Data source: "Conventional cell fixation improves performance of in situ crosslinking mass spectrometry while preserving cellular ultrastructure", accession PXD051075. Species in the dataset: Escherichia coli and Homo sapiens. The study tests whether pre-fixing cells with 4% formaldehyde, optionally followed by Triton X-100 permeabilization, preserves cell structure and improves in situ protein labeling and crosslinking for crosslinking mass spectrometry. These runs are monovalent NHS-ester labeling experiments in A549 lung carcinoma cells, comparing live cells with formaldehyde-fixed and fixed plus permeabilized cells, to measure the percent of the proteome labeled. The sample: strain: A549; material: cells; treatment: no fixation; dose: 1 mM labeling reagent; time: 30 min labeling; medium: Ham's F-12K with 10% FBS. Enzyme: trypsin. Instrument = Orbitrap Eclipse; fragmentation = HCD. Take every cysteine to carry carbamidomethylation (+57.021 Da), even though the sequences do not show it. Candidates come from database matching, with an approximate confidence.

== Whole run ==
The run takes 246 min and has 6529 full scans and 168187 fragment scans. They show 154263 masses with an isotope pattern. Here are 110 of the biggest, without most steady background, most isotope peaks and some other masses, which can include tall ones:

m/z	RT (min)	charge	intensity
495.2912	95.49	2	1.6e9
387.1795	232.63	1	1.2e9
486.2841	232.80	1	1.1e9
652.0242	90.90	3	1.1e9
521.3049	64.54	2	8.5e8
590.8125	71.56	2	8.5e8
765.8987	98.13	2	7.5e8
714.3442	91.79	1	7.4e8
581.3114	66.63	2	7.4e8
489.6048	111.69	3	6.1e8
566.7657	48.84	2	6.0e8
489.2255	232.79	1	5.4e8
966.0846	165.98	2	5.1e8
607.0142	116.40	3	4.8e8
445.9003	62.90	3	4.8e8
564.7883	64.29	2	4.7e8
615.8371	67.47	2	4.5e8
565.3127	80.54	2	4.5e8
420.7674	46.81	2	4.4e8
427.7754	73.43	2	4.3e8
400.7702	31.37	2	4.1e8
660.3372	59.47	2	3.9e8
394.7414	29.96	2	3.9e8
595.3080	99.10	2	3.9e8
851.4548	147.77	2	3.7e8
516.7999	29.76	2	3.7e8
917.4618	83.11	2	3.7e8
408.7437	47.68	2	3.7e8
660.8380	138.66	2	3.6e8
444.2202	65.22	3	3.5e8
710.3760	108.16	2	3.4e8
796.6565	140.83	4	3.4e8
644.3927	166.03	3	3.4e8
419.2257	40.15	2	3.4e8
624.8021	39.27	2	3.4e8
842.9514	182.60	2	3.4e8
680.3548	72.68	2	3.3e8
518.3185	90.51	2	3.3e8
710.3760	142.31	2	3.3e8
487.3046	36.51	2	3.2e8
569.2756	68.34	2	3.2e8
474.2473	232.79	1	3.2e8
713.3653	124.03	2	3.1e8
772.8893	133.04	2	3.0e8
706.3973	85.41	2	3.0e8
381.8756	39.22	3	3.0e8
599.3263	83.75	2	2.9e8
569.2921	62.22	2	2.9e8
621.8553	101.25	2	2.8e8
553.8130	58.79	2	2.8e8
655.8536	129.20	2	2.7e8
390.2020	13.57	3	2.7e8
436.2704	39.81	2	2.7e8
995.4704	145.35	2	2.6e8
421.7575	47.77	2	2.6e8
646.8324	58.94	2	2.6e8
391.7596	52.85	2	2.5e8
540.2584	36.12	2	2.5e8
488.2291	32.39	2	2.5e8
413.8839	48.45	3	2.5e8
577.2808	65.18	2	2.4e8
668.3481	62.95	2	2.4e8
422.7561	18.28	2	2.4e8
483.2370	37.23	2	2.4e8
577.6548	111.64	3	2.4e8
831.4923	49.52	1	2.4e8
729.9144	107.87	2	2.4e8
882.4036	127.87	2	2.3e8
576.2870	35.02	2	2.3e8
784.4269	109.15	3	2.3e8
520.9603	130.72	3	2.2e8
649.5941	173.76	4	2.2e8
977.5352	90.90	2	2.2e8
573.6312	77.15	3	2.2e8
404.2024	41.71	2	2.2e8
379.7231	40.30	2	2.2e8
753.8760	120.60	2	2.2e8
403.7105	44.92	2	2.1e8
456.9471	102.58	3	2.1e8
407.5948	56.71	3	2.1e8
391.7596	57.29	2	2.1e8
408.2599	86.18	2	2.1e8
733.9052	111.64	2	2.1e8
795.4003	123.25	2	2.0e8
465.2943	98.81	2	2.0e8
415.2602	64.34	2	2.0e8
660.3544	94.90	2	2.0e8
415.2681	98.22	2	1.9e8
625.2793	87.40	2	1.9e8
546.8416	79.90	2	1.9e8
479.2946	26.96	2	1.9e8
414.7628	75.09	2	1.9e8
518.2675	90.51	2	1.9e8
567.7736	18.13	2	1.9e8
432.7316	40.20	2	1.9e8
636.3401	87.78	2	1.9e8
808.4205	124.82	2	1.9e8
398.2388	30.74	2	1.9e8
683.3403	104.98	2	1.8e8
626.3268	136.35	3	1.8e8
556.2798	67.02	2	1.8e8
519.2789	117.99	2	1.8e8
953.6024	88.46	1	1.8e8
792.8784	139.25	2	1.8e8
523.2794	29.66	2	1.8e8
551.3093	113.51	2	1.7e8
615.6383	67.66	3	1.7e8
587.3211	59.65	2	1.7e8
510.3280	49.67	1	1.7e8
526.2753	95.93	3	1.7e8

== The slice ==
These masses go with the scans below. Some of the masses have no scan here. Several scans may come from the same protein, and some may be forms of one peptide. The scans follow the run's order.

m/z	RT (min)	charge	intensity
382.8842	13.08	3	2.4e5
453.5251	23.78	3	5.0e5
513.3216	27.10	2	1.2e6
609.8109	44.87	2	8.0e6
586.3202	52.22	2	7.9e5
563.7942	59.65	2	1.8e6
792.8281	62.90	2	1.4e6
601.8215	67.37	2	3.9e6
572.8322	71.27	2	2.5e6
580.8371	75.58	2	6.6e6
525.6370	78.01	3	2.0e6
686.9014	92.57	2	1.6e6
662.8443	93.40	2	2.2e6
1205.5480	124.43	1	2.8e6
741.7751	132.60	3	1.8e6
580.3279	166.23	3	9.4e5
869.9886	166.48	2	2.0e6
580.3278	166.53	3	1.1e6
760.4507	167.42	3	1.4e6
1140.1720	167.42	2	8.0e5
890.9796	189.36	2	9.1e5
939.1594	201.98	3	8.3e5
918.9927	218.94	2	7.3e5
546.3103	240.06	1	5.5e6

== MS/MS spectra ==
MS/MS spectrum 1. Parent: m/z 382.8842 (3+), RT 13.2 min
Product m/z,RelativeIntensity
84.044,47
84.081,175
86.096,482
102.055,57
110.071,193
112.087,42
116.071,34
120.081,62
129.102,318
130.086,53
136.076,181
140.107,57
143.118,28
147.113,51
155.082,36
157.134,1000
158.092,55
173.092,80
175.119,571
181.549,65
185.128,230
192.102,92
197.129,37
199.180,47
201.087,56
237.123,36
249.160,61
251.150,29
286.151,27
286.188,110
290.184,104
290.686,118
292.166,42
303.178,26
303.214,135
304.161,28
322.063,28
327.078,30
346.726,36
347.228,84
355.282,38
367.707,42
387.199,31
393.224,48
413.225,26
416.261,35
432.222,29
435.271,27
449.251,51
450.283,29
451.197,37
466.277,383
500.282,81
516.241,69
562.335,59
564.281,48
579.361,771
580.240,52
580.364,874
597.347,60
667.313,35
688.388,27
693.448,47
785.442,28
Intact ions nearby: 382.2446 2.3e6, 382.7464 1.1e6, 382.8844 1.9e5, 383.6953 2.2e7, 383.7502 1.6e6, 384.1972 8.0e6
Best hit: unidentified

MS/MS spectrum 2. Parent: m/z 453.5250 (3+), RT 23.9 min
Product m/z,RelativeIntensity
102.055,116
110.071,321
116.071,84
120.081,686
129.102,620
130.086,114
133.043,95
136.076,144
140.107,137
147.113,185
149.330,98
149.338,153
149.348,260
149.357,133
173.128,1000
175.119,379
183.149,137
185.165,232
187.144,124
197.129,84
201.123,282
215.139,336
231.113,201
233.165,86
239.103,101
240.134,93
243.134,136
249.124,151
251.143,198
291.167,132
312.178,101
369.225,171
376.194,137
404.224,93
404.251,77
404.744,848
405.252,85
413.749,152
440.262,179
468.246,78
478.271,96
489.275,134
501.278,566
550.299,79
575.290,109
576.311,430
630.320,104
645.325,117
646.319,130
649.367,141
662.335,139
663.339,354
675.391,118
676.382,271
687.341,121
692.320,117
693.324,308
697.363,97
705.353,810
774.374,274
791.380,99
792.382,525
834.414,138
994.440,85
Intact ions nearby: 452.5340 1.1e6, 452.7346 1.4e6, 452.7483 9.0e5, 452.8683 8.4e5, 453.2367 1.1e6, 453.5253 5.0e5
Best hit: FGCCSAAHYSAK, 90%
Protein: Diacylglycerol lipase-beta (DAGLB, Q8NCG7)
Peak annotations: imm. H 110.071 | imm. F 120.081 | y1-H2O 129.102 | y1-NH3 130.086 | imm. C(cam) 133.043 | imm. Y 136.076 | y1 147.113 | y2-NH3 201.123 | y4 468.246 | y8 834.414 | y9 994.440
Probable second peptide in the scan: SLESINSR (2+, m/z 453.24): y1 175.119 | y3 376.194 | y4 489.275 | y5 576.311 | y6 705.353

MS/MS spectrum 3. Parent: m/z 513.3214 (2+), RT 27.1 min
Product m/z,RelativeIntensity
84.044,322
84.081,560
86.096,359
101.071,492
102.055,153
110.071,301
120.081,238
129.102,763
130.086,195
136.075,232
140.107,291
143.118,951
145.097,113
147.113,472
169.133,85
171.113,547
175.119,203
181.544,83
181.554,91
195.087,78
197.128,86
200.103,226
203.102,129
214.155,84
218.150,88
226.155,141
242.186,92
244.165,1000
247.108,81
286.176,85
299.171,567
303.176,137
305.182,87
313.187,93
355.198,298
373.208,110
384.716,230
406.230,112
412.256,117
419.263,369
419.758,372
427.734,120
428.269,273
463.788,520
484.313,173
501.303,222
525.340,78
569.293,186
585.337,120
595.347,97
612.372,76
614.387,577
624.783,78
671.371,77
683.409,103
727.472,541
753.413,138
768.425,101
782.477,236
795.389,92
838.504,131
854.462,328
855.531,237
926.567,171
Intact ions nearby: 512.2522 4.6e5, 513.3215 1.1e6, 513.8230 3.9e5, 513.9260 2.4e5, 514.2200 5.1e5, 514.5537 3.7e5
Best hit: VAQILKEPK, 99%
Protein: ATP synthase peripheral stalk subunit OSCP, mitochondrial (ATP5PO, P48047)
Peak annotations: imm. E-H2O 84.044 | imm. K-NH3 84.081 | imm. L/I 86.096 | imm. Q 101.071 | imm. E 102.055 | y1-H2O 129.102 | y1-NH3 130.086 | a2 143.118 | y1 147.113 | b2 171.113 | int AQ 200.103 | y2-H2O 226.155 | int LK 242.186 | y2 244.165 | b3 299.171 | int AQI 313.187 | y3-H2O 355.198 | y3 373.208 | b4 412.256 | y7-H2O++ 419.263 | y7-NH3++ 419.758 | y7++ 428.269 | y8++ 463.788 | int ILKE 484.313 | y4 501.303 | b5 525.340 | y5 614.387 | y6 727.472 | b7 782.477 | y7-NH3 838.504 | y7 855.531 | y8 926.567

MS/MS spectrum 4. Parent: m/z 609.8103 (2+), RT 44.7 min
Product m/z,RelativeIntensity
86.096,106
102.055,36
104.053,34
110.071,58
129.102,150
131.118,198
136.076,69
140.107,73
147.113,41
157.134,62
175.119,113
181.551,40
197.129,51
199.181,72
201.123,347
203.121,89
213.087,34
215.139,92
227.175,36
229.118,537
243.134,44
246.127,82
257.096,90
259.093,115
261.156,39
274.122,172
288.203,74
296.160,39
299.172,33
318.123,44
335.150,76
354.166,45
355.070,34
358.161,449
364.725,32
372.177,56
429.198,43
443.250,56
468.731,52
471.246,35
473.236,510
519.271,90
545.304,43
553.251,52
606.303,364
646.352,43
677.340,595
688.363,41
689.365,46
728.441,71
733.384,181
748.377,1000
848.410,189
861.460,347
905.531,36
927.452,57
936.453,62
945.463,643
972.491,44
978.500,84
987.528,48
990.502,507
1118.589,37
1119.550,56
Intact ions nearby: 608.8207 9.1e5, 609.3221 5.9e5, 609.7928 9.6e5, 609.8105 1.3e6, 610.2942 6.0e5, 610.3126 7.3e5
Best hit: VEEIAASK[Propionyl]CR, 90%
Protein: Large ribosomal subunit protein eL20 (RPL18A, Q02543)
Peak annotations: imm. L/I 86.096 | imm. E 102.055 | y1 175.119 | a2 201.123 | int EI-CO 215.139 | b2 229.118 | int EI 243.134 | int EE 259.093 | y2-NH3 318.123 | y2 335.150 | int EEI-H2O 354.166 | b3 358.161 | int EEI 372.177 | a4 443.250 | b4 471.246 | y3 519.271 | y4 606.303 | y5 677.340 | y6 748.377 | y7 861.460 | y8-H2O 972.491 | y8 990.502 | y9 1119.550

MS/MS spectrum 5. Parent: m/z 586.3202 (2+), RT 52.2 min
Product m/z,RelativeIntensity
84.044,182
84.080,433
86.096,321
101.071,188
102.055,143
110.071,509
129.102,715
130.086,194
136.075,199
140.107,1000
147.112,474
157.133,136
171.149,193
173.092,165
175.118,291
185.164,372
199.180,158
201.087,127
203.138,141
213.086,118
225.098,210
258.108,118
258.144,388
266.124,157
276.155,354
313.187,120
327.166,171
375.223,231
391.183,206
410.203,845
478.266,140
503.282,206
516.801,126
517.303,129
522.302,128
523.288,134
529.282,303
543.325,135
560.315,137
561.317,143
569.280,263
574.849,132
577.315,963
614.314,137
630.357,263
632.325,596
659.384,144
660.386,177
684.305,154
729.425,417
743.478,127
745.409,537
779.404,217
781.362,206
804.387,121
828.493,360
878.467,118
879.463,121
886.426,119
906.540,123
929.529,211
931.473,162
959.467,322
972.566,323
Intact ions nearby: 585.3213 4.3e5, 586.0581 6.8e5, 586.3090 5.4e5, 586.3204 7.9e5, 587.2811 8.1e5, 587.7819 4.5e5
Best hit: QNK[Propionyl]LEQVEK, 90%
Protein: ATP synthase peripheral stalk subunit OSCP, mitochondrial (ATP5PO, P48047)
Peak annotations: imm. E-H2O 84.044 | imm. K-NH3 84.080 | imm. L/I 86.096 | a1 101.071 | imm. E 102.055 | y1-H2O 129.102 | y1-NH3 130.086 | y1 147.112 | b2-H2O 225.098 | y2-H2O 258.144 | y2 276.155 | y3 375.223 | b3-NH3 410.203 | y4 503.282 | b4-H2O 522.302 | b4-NH3 523.288 | precursor-H2O++ 577.315 | y5-H2O 614.314 | y5 632.325 | y6 745.409 | b6-H2O 779.404 | b7-H2O 878.467 | b7-NH3 879.463 | y7 929.529

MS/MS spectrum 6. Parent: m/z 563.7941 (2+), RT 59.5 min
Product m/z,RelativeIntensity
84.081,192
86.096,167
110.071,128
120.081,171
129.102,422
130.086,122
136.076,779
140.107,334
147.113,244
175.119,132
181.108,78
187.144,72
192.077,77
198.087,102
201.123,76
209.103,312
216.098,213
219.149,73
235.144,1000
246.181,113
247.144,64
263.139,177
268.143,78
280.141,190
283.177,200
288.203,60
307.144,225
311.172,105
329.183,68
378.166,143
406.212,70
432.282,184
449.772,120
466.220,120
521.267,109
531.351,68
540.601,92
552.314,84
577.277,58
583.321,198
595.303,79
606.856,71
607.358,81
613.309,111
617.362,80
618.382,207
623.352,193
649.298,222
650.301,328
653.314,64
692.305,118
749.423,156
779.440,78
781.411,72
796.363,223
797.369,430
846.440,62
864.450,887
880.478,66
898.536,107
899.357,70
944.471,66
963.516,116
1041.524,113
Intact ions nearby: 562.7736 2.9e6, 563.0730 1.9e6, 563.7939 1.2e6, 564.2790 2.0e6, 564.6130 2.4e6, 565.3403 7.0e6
Best hit: YVDMSVK[Propionyl]TK, 90%
Protein: ATP synthase peripheral stalk subunit OSCP, mitochondrial (ATP5PO, P48047)
Peak annotations: imm. K-NH3 84.081 | y1-H2O 129.102 | y1-NH3 130.086 | imm. Y 136.076 | y1 147.113 | a2 235.144 | b2 263.139 | b3 378.166 | y3 432.282 | y4 531.351 | y5 618.382 | y6 749.423 | y7-H2O 846.440 | y7 864.450 | y8 963.516

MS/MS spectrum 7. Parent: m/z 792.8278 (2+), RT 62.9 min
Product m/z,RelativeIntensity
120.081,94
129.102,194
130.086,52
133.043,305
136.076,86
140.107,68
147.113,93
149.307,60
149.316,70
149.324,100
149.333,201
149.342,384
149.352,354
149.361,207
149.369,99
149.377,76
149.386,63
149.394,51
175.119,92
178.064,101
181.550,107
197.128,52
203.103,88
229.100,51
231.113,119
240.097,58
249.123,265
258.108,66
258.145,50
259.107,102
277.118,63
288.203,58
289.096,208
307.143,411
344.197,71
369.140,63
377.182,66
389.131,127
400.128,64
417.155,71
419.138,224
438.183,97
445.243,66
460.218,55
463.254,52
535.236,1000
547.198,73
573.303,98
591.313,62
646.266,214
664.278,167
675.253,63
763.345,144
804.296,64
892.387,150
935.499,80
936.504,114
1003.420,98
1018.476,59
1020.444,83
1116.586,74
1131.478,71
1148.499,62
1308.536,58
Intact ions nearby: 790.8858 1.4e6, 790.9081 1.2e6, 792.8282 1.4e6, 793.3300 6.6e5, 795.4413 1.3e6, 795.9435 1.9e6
Best hit: EFCQQEVEPMCK, 99%
Protein: Ubiquitin thioesterase OTUB1 (OTUB1, Q96FW1)
Peak annotations: imm. F 120.081 | y1-H2O 129.102 | y1-NH3 130.086 | imm. C(cam) 133.043 | y1 147.113 | int PM 229.100 | int QE-H2O 240.097 | a2 249.123 | int QE 258.108 | b2-H2O 259.107 | b2 277.118 | int CQ 289.096 | y2 307.143 | int PMC 389.131 | int CQQ 417.155 | b3-H2O 419.138 | y3 438.183 | y4 535.236 | b4-H2O 547.198 | y5-H2O 646.266 | y5 664.278 | b5-H2O 675.253 | y6 763.345 | b6-H2O 804.296 | y7 892.387 | y8-NH3 1003.420 | y8 1020.444 | y9-NH3 1131.478 | y9 1148.499 | y10 1308.536

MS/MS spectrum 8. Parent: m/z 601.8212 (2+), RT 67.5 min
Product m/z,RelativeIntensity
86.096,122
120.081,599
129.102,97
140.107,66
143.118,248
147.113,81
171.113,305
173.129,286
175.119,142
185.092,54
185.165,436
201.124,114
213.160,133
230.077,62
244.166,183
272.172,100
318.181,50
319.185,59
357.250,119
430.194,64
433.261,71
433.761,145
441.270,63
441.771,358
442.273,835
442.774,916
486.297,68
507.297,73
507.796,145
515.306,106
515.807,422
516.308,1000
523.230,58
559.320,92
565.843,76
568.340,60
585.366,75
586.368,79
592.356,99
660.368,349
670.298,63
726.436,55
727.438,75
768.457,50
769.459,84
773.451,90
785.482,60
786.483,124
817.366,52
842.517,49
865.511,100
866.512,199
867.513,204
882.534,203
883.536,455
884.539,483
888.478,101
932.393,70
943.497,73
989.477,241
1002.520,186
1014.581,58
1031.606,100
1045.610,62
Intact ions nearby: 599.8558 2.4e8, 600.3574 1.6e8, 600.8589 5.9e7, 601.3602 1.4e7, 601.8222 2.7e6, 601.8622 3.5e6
Best hit: SLNDITAK[Propionyl]ER, 40%
Protein: ATP synthase peripheral stalk subunit OSCP, mitochondrial (ATP5PO, P48047), if the peptide is right
Peak annotations: imm. L/I 86.096 | a2 173.129 | y1 175.119 | b2 201.124 | b4 430.194 | y4 559.320 | y5 660.368 | y6 773.451 | y7 888.478 | y8 1002.520

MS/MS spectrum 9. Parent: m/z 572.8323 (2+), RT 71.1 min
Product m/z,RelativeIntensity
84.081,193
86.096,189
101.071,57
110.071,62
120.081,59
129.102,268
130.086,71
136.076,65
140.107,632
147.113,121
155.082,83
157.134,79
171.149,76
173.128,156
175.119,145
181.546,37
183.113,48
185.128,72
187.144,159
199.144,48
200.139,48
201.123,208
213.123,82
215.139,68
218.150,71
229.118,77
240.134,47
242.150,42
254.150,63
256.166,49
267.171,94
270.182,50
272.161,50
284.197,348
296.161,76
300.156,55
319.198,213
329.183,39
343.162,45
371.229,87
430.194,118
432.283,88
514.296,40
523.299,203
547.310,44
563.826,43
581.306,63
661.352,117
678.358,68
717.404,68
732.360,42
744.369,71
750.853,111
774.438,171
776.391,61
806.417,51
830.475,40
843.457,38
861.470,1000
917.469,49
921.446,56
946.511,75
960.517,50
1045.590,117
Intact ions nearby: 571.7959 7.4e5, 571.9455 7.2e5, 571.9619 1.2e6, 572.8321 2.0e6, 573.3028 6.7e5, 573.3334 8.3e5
Best hit: VK[Propionyl]SLNDITAK, 90%
Protein: ATP synthase peripheral stalk subunit OSCP, mitochondrial (ATP5PO, P48047)
Peak annotations: imm. K-NH3 84.081 | imm. L/I 86.096 | y1-H2O 129.102 | y1-NH3 130.086 | y1 147.113 | int IT-CO 187.144 | y2-H2O 200.139 | y2-NH3 201.123 | int IT 215.139 | y2 218.150 | int DI 229.118 | int K[Propionyl]S-H2O 254.150 | b2-NH3 267.171 | int K[Propionyl]S 272.161 | b2 284.197 | y3 319.198 | int LND 343.162 | b3 371.229 | int SLND 430.194 | y4 432.283 | y9-H2O++ 514.296 | y9++ 523.299 | y5 547.310 | precursor-H2O++ 563.826 | y6 661.352 | y7 774.438 | y8-H2O 843.457 | y8 861.470 | y9 1045.590

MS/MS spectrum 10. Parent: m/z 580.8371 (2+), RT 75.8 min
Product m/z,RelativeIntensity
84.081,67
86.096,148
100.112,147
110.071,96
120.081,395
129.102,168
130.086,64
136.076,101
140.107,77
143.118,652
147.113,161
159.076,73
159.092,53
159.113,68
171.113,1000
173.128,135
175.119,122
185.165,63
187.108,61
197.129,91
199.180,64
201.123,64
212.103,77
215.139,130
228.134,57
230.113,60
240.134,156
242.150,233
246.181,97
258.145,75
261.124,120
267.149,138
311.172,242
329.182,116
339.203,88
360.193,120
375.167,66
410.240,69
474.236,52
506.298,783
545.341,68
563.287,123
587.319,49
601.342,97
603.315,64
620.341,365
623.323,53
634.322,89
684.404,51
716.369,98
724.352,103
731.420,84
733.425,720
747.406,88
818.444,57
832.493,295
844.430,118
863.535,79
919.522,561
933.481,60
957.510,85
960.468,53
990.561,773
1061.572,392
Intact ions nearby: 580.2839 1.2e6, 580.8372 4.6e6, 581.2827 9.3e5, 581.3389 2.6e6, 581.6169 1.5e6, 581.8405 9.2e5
Best hit: VAASVLNPYVK, 99%
Protein: ATP synthase peripheral stalk subunit OSCP, mitochondrial (ATP5PO, P48047)
Peak annotations: imm. K-NH3 84.081 | imm. L/I 86.096 | y1-H2O 129.102 | y1-NH3 130.086 | imm. Y 136.076 | a2 143.118 | y1 147.113 | int AS 159.076 | int SV-CO 159.113 | b2 171.113 | int SV 187.108 | int NP 212.103 | int LN 228.134 | int AAS 230.113 | int ASV-H2O 240.134 | b3 242.150 | y2 246.181 | int ASV 258.145 | int PY 261.124 | b4-H2O 311.172 | b4 329.182 | int PYV 360.193 | int NPY 375.167 | b5-H2O 410.240 | int NPYV 474.236 | y4 506.298 | y5-NH3 603.315 | y5 620.341 | y6 733.425 | y7 832.493 | y8 919.522 | y9 990.561

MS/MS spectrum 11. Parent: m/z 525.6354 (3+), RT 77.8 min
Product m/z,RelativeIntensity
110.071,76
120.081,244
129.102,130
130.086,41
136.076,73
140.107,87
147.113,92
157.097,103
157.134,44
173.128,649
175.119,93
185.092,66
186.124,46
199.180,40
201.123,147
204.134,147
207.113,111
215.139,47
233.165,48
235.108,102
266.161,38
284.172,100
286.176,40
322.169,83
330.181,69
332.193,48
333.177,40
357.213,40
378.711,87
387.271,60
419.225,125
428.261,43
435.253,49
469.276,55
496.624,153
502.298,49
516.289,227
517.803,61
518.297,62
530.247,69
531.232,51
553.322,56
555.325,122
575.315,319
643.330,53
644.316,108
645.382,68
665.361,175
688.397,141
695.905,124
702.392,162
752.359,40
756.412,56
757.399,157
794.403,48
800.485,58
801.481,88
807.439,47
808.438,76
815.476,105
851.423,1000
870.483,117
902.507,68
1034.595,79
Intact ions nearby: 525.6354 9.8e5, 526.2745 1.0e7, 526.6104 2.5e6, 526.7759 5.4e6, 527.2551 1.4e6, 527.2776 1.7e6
Best hit: SPTK[Propionyl]APHLQLIEGK, 90%
Protein: Band 4.1-like protein 2 (EPB41L2, O43491)
Peak annotations: imm. H 110.071 | y1-H2O 129.102 | y1-NH3 130.086 | y1 147.113 | a2 157.097 | b2 185.092 | y2-H2O 186.124 | y2 204.134 | y3 333.177 | y8++ 469.276 | y13+++ 496.624 | y9++ 517.803 | y10++ 553.322 | y11++ 645.382 | y12++ 695.905 | b7-H2O 757.399 | y7 800.485 | b8-H2O 870.483 | y9 1034.595
Probable second peptide in the scan: QPQGHLLLIGVSGAGK (3+, m/z 525.64): y4 332.193 | y5 419.225 | y6 518.297 | y7 575.315 | y8 688.397 | y9 801.481

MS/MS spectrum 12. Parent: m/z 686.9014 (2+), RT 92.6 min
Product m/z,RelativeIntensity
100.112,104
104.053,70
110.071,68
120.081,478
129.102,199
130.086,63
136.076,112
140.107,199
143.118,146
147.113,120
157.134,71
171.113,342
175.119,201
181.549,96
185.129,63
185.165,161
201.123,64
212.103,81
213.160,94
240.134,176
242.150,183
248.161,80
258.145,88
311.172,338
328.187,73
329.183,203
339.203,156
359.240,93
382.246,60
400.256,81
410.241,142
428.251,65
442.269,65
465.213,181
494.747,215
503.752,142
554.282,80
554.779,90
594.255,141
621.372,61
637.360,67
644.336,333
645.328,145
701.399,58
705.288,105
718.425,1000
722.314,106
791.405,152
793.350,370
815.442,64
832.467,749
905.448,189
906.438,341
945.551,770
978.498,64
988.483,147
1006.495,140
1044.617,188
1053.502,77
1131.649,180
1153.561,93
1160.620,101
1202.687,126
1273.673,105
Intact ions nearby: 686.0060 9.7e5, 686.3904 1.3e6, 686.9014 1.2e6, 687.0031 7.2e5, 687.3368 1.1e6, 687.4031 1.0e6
Relative to scan 10, the neutral mass is about 212.13 Da heavier. Recurring here: scan 10's b2, b3 and b4. Moved by the same mass: scan 10's y1 to 359.240 (y2 here), y4 to 718.425 (y5 here), y5 to 832.467 (y6 here), y6 to 945.551 (y7 here), y7 to 1044.617 (y8 here).
Best hit: VAASVLNPYVK[Propionyl]R, 90%
Protein: ATP synthase peripheral stalk subunit OSCP, mitochondrial (ATP5PO, P48047)
Peak annotations: imm. Y 136.076 | a2 143.118 | b2 171.113 | y1 175.119 | int VL-CO 185.165 | int NP 212.103 | int VL 213.160 | int ASV-H2O 240.134 | b3 242.150 | int ASV 258.145 | b4-H2O 311.172 | b4 329.183 | y2 359.240 | a5 400.256 | b5-H2O 410.241 | b5 428.251 | y4 621.372 | y5-NH3 701.399 | y5 718.425 | y6-NH3 815.442 | y6 832.467 | y7 945.551 | y8 1044.617 | y9 1131.649 | y10 1202.687

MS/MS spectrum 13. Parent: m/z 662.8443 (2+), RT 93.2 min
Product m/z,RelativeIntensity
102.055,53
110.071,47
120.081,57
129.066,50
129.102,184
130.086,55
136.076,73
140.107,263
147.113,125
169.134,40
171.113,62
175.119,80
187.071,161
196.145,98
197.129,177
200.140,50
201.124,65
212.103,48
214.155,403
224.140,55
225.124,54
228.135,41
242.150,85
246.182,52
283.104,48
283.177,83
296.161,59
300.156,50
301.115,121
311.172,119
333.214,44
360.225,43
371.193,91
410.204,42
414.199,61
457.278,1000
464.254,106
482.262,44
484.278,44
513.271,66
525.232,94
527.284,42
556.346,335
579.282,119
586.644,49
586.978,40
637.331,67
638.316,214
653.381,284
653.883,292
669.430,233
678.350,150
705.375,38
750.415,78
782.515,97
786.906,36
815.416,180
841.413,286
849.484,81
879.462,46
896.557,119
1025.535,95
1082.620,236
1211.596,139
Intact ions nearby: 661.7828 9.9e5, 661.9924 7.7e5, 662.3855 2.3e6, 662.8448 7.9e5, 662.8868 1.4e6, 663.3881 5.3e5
Best hit: IGEK[Propionyl]YVDMSVK, 90%
Protein: ATP synthase peripheral stalk subunit OSCP, mitochondrial (ATP5PO, P48047)
Peak annotations: imm. E 102.055 | y1-H2O 129.102 | y1-NH3 130.086 | imm. Y 136.076 | y1 147.113 | b2 171.113 | y2 246.182 | b3 300.156 | y3 333.214 | y4 464.254 | b4 484.278 | y8++ 513.271 | y5 579.282 | y6 678.350 | y7 841.413 | y8 1025.535 | y10 1211.596

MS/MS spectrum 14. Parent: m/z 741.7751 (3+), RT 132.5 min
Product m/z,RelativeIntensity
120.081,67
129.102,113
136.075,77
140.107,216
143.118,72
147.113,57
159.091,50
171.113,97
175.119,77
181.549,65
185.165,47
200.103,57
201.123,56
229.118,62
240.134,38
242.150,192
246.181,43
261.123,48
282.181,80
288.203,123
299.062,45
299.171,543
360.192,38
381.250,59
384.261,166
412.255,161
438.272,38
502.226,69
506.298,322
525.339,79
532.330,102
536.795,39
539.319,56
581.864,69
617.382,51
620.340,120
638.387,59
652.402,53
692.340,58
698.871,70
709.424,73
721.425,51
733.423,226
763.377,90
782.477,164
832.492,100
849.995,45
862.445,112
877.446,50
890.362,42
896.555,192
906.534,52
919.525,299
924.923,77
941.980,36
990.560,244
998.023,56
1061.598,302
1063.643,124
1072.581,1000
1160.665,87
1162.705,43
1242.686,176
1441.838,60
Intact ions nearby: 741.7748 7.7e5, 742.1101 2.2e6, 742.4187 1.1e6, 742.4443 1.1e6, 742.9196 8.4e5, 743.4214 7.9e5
Compared with scan 10, the neutral mass is about 1062.64 Da heavier. The peaks in common include scan 10's y1, y2, y4, y5, y6, y7, y8 and y9.
Best hit: VAQILKEPK[Propionyl]VAASVLNPYVK, 90%
Protein: ATP synthase peripheral stalk subunit OSCP, mitochondrial (ATP5PO, P48047)
Peak annotations: y1-H2O 129.102 | imm. Y 136.075 | a2 143.118 | y1 147.113 | b2 171.113 | int AQ 200.103 | int QI 242.150 | y2 246.181 | int PY 261.123 | int PK[Propionyl] 282.181 | b3 299.171 | int PYV 360.192 | int PK[Propionyl]V 381.250 | a4 384.261 | b4 412.255 | y4 506.298 | b5 525.339 | b9++ 532.330 | int KEPK[Propionyl] 539.319 | b10++ 581.864 | b11++ 617.382 | y5 620.340 | y13++ 721.425 | y6 733.423 | b7 782.477 | y7 832.492 | y15++ 849.995 | y16++ 906.534 | y8 919.525 | y9 990.560 | y10 1061.598 | b9 1063.643 | y11 1160.665 | y13 1441.838

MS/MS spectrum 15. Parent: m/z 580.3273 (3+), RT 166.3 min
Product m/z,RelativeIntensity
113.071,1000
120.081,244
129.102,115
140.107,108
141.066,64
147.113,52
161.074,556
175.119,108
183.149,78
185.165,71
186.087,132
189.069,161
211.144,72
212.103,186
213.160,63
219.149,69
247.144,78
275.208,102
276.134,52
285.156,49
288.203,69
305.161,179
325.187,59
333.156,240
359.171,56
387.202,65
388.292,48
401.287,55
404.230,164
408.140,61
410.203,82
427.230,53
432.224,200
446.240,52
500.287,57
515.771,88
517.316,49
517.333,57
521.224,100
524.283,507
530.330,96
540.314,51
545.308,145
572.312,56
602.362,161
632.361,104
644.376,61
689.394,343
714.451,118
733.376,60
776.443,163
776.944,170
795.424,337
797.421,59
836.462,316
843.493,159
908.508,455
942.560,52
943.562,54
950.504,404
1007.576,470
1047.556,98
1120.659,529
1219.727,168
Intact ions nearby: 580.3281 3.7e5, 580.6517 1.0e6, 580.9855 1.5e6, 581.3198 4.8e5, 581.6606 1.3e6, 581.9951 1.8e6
Best hit: QNK[Propionyl]LEQVEK[Propionyl]ELLR, 40%
Protein: ATP synthase peripheral stalk subunit OSCP, mitochondrial (ATP5PO, P48047), if the peptide is right
Peak annotations: y1 175.119 | y2 288.203 | y3 401.287 | b3-NH3 410.203 | b3 427.230 | y4 530.330 | b4 540.314 | y5 714.451 | b6 797.421 | y6 843.493 | y7 942.560 | y7 isotope 943.562

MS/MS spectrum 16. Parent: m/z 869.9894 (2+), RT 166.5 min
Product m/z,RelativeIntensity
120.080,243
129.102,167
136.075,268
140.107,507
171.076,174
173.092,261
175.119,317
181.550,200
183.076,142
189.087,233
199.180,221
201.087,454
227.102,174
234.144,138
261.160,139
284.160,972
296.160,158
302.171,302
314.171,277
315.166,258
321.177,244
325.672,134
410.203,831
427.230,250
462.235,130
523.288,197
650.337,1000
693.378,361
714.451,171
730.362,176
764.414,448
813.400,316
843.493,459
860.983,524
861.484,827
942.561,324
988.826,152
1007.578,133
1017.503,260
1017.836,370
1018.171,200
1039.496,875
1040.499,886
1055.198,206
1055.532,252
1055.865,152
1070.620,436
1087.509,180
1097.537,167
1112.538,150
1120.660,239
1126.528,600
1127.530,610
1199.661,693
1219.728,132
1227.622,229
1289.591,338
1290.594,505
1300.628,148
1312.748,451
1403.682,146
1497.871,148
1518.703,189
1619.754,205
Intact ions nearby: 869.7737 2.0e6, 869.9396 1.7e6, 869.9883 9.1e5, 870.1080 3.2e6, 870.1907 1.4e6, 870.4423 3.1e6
Against scan 5, this peptide measures about 567.34 Da heavier. Shifted by that mass: scan 5's y1 to 714.451 (y5 here), y2 to 843.493 (y6 here), y3 to 942.561 (y7 here), y4 to 1070.620 (y8 here), y5 to 1199.661 (y9 here).
Best hit: QNK[Propionyl]LEQVEK[Propionyl]ELLR, 85%
Protein: ATP synthase peripheral stalk subunit OSCP, mitochondrial (ATP5PO, P48047)
Peak annotations: y1 175.119 | b3-NH3 410.203 | b3 427.230 | b4-NH3 523.288 | y5 714.451 | y6 843.493 | precursor-H2O++ 860.983 | precursor-H2O++ isotope 861.484 | y7 942.561 | y8 1070.620 | y9 1199.661 | y10 1312.748

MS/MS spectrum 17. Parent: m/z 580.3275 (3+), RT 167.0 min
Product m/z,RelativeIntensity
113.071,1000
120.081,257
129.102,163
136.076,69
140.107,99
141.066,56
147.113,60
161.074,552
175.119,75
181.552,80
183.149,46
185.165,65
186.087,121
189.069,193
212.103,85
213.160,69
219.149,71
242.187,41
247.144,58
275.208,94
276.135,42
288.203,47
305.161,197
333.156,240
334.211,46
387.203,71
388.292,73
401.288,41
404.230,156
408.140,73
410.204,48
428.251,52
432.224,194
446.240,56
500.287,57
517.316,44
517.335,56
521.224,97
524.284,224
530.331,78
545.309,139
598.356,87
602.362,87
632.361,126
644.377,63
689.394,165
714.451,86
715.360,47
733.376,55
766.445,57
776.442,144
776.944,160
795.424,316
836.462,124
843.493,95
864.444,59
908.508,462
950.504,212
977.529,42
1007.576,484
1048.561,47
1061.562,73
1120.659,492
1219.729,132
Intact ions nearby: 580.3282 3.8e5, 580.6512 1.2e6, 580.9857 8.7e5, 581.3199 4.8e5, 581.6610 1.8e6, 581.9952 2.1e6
Best hit: QNK[Propionyl]LEQVEK[Propionyl]ELLR, 40%
Protein: ATP synthase peripheral stalk subunit OSCP, mitochondrial (ATP5PO, P48047), if the peptide is right
Peak annotations: y1 175.119 | y2 288.203 | y3 401.288 | b3-NH3 410.204 | y4 530.331 | y5 714.451 | y6 843.493

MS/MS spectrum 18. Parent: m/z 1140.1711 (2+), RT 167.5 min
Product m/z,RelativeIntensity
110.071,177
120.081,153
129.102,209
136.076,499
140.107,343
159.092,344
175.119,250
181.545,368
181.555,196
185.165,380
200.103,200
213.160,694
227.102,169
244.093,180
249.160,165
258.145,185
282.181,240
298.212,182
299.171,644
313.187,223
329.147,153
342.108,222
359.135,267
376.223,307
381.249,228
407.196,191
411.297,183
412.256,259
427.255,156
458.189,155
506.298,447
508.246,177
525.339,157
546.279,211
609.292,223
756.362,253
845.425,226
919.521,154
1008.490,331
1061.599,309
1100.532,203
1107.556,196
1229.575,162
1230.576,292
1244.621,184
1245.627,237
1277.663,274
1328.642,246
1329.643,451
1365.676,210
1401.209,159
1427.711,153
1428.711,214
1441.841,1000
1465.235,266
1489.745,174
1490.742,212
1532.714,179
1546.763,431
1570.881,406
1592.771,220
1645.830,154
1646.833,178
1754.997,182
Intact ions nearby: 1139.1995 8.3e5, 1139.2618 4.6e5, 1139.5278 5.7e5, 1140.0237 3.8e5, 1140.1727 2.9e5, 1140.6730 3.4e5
Best hit: VAQILK[Propionyl]EPK[Propionyl]VAASVLNPYVK, 40%
Protein: ATP synthase peripheral stalk subunit OSCP, mitochondrial (ATP5PO, P48047), if the peptide is right
Peak annotations: y1-H2O 129.102 | imm. Y 136.076 | int ASV 258.145 | b3 299.171 | int AQI 313.187 | int PK[Propionyl]V 381.249 | int ILK[Propionyl] 411.297 | b4 412.256 | int LK[Propionyl]E 427.255 | y4 506.298 | b5 525.339 | y8 919.521 | y10 1061.599 | y13 1441.841 | y14 1570.881 | y15 1754.997

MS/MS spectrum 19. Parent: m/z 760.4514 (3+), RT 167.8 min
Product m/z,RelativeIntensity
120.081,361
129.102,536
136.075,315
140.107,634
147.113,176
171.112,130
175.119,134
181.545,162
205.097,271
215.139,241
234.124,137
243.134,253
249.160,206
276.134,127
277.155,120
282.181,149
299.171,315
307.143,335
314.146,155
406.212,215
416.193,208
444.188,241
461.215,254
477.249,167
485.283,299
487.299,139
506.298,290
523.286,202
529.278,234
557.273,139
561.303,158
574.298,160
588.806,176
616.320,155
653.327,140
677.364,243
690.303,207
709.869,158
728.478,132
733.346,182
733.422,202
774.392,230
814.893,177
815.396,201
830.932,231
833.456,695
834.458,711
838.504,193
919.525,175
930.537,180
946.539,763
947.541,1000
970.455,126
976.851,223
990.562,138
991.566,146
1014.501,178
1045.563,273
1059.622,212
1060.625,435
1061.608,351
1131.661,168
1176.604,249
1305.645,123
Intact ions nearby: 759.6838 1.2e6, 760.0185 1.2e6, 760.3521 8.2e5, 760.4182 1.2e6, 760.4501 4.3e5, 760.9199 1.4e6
Best hit: VAQILK[Propionyl]EPK[Propionyl]VAASVLNPYVK, 30%
Protein: ATP synthase peripheral stalk subunit OSCP, mitochondrial (ATP5PO, P48047), if the peptide is right
Peak annotations: y1-H2O 129.102 | imm. Y 136.075 | y1 147.113 | b2 171.112 | b3 299.171 | y4 506.298 | y6 733.422 | b7 838.504 | y8 919.525 | y9 990.562 | y9 isotope 991.566 | y10 1061.608

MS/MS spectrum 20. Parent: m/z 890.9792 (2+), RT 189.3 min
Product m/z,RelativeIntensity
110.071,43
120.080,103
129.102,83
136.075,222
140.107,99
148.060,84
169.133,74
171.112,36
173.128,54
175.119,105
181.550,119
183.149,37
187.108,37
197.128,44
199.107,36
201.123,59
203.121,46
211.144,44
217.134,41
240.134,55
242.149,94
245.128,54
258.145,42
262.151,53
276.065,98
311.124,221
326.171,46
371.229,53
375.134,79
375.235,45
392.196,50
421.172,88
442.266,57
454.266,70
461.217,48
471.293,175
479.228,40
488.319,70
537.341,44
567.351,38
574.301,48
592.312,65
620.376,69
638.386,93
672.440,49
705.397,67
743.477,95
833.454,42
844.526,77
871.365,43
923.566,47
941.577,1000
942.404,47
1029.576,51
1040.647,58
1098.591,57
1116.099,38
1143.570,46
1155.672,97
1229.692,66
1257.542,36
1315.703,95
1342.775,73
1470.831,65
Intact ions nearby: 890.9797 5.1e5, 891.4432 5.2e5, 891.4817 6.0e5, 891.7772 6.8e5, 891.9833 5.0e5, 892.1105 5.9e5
Best hit: EKLAPVPFFSLLQYE, 99%
Protein: Adenine phosphoribosyltransferase (APRT, P07741)
Peak annotations: imm. F 120.080 | imm. Y 136.075 | y1 148.060 | b2-H2O 240.134 | b2 258.145 | y2 311.124 | b3 371.229 | int PFF 392.196 | y3-H2O 421.172 | b4 442.266 | int PFFS 479.228 | int PFFSL 592.312 | b6-H2O 620.376 | b6 638.386 | int PFFSLL 705.397 | b9 1029.576 | b10-H2O 1098.591 | y9 1143.570 | b11 1229.692 | b12 1342.775 | b13 1470.831

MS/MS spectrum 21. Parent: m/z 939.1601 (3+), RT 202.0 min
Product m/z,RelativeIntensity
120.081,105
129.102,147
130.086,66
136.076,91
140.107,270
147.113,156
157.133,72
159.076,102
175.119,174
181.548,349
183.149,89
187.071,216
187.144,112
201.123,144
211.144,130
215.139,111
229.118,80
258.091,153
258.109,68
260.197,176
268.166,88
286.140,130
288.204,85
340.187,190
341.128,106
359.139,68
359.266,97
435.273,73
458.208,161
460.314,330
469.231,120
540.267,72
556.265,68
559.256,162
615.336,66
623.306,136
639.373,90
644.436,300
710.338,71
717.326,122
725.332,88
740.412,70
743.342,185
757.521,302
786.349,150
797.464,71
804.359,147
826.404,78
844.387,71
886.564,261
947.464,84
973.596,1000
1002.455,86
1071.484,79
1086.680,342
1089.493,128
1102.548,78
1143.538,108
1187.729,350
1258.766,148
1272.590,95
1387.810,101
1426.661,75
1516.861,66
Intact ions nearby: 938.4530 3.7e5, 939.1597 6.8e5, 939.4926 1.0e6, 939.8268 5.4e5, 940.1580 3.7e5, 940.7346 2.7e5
Best hit: GEVPCTVTSASPLEEATLSELK[Propionyl]TVLK, 90%
Protein: ATP synthase peripheral stalk subunit OSCP, mitochondrial (ATP5PO, P48047)
Peak annotations: y1-H2O 129.102 | y1-NH3 130.086 | y1 147.113 | a2 159.076 | int PL-CO 183.149 | b2 187.071 | int TL-CO 187.144 | int TV 201.123 | int PL 211.144 | int TL 215.139 | int EV 229.118 | int PC 258.091 | y2 260.197 | b3 286.140 | int PLE 340.187 | int PCT-H2O 341.128 | int PCT 359.139 | y3 359.266 | y7-NH3++ 435.273 | int VPCT 458.208 | y4 460.314 | int PLEE 469.231 | int PLEEA 540.267 | int PCTVT 559.256 | y5 644.436 | b7-H2O 725.332 | b7 743.342 | y6 757.521 | b8 844.387 | y7 886.564 | y8 973.596 | b10 1002.455 | b11-H2O 1071.484 | y9 1086.680 | b11 1089.493 | y10 1187.729 | y11 1258.766 | y12 1387.810 | y13 1516.861

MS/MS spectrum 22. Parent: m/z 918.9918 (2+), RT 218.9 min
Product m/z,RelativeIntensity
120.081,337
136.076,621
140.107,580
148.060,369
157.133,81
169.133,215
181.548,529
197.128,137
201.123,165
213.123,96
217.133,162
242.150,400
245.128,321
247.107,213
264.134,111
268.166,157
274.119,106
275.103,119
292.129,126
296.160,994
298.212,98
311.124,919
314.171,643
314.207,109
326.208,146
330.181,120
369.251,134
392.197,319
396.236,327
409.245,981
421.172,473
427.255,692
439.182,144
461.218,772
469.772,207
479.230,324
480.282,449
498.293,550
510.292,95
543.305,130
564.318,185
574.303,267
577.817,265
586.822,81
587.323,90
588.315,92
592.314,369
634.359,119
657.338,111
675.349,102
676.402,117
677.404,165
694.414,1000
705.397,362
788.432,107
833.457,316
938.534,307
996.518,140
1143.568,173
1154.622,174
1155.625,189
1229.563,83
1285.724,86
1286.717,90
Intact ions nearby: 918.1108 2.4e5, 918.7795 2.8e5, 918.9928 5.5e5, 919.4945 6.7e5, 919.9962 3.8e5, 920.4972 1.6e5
Compared with scan 20, this peptide measures about 56.03 Da heavier. Recurring here: that scan's y1, y2 and y9. Shifted by that mass: that scan's b2 to 314.171, b3 to 427.255, b4 to 498.293, b6 to 694.414, b11 to 1285.724.
Best hit: EK[Propionyl]LAPVPFFSLLQYE, 85%
Protein: Adenine phosphoribosyltransferase (APRT, P07741)
Peak annotations: imm. F 120.081 | imm. Y 136.076 | y1 148.060 | int PV-CO 169.133 | int PV 197.128 | int SL 201.123 | int PF-CO 217.133 | int LQ 242.150 | int PF 245.128 | int QY-CO 264.134 | int APV 268.166 | int QY 292.129 | b2-H2O 296.160 | int K[Propionyl]L 298.212 | y2 311.124 | b2 314.171 | int SLL 314.207 | int K[Propionyl]LA 369.251 | int PFF 392.197 | b7++ 396.236 | b3-H2O 409.245 | y3-H2O 421.172 | b3 427.255 | y3 439.182 | b8++ 469.772 | int PFFS 479.230 | b4-H2O 480.282 | b4 498.293 | b9++ 543.305 | b10-H2O++ 577.817 | b10++ 586.822 | b10++ isotope 587.323 | int PVPFF 588.315 | int PFFSL 592.314 | b11-H2O++ 634.359 | int PVPFFS 675.349 | b6-H2O 676.402 | b6 694.414 | int PFFSLL 705.397 | b8 938.534 | y9 1143.568 | b10-H2O 1154.622 | b10-H2O isotope 1155.625 | b11 1285.724 | b11 isotope 1286.717

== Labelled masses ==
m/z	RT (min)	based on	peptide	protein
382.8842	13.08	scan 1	unknown	-
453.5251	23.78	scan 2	FGCCSAAHYSAK	DAGLB
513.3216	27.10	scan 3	VAQILKEPK	ATP5PO
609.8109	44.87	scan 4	VEEIAASK[Propionyl]CR	RPL18A
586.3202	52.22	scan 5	QNK[Propionyl]LEQVEK	ATP5PO
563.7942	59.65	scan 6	YVDMSVK[Propionyl]TK	ATP5PO
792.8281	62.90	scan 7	EFCQQEVEPMCK	OTUB1
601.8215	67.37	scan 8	SLNDITAK[Propionyl]ER (only a guess)	ATP5PO, if the peptide is right
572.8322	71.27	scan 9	VK[Propionyl]SLNDITAK	ATP5PO
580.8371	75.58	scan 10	VAASVLNPYVK	ATP5PO
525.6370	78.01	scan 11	SPTK[Propionyl]APHLQLIEGK	EPB41L2
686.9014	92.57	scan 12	VAASVLNPYVK[Propionyl]R	ATP5PO
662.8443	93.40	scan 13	IGEK[Propionyl]YVDMSVK	ATP5PO
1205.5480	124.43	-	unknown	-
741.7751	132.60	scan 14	VAQILKEPK[Propionyl]VAASVLNPYVK	ATP5PO
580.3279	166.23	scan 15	QNK[Propionyl]LEQVEK[Propionyl]ELLR (only a guess)	ATP5PO, if the peptide is right
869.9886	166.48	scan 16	QNK[Propionyl]LEQVEK[Propionyl]ELLR	ATP5PO
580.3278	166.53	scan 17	QNK[Propionyl]LEQVEK[Propionyl]ELLR (only a guess)	ATP5PO, if the peptide is right
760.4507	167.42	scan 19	VAQILK[Propionyl]EPK[Propionyl]VAASVLNPYVK (only a guess)	ATP5PO, if the peptide is right
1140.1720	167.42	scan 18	VAQILK[Propionyl]EPK[Propionyl]VAASVLNPYVK (only a guess)	ATP5PO, if the peptide is right
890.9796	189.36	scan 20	EKLAPVPFFSLLQYE	APRT
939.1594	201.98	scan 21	GEVPCTVTSASPLEEATLSELK[Propionyl]TVLK	ATP5PO
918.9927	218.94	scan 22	EK[Propionyl]LAPVPFFSLLQYE	APRT
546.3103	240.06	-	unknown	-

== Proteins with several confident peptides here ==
- Scans 3, 5, 6, 9, 10, 12, 13, 14, 16 and 21: 10 peptides of ATP synthase peripheral stalk subunit OSCP, mitochondrial (ATP5PO, P48047). These scans cover residues 52-85, 89-98, 137-162 and 189-201 of its 213 residues. Scans 8, 15, 17, 18 and 19 may belong here too.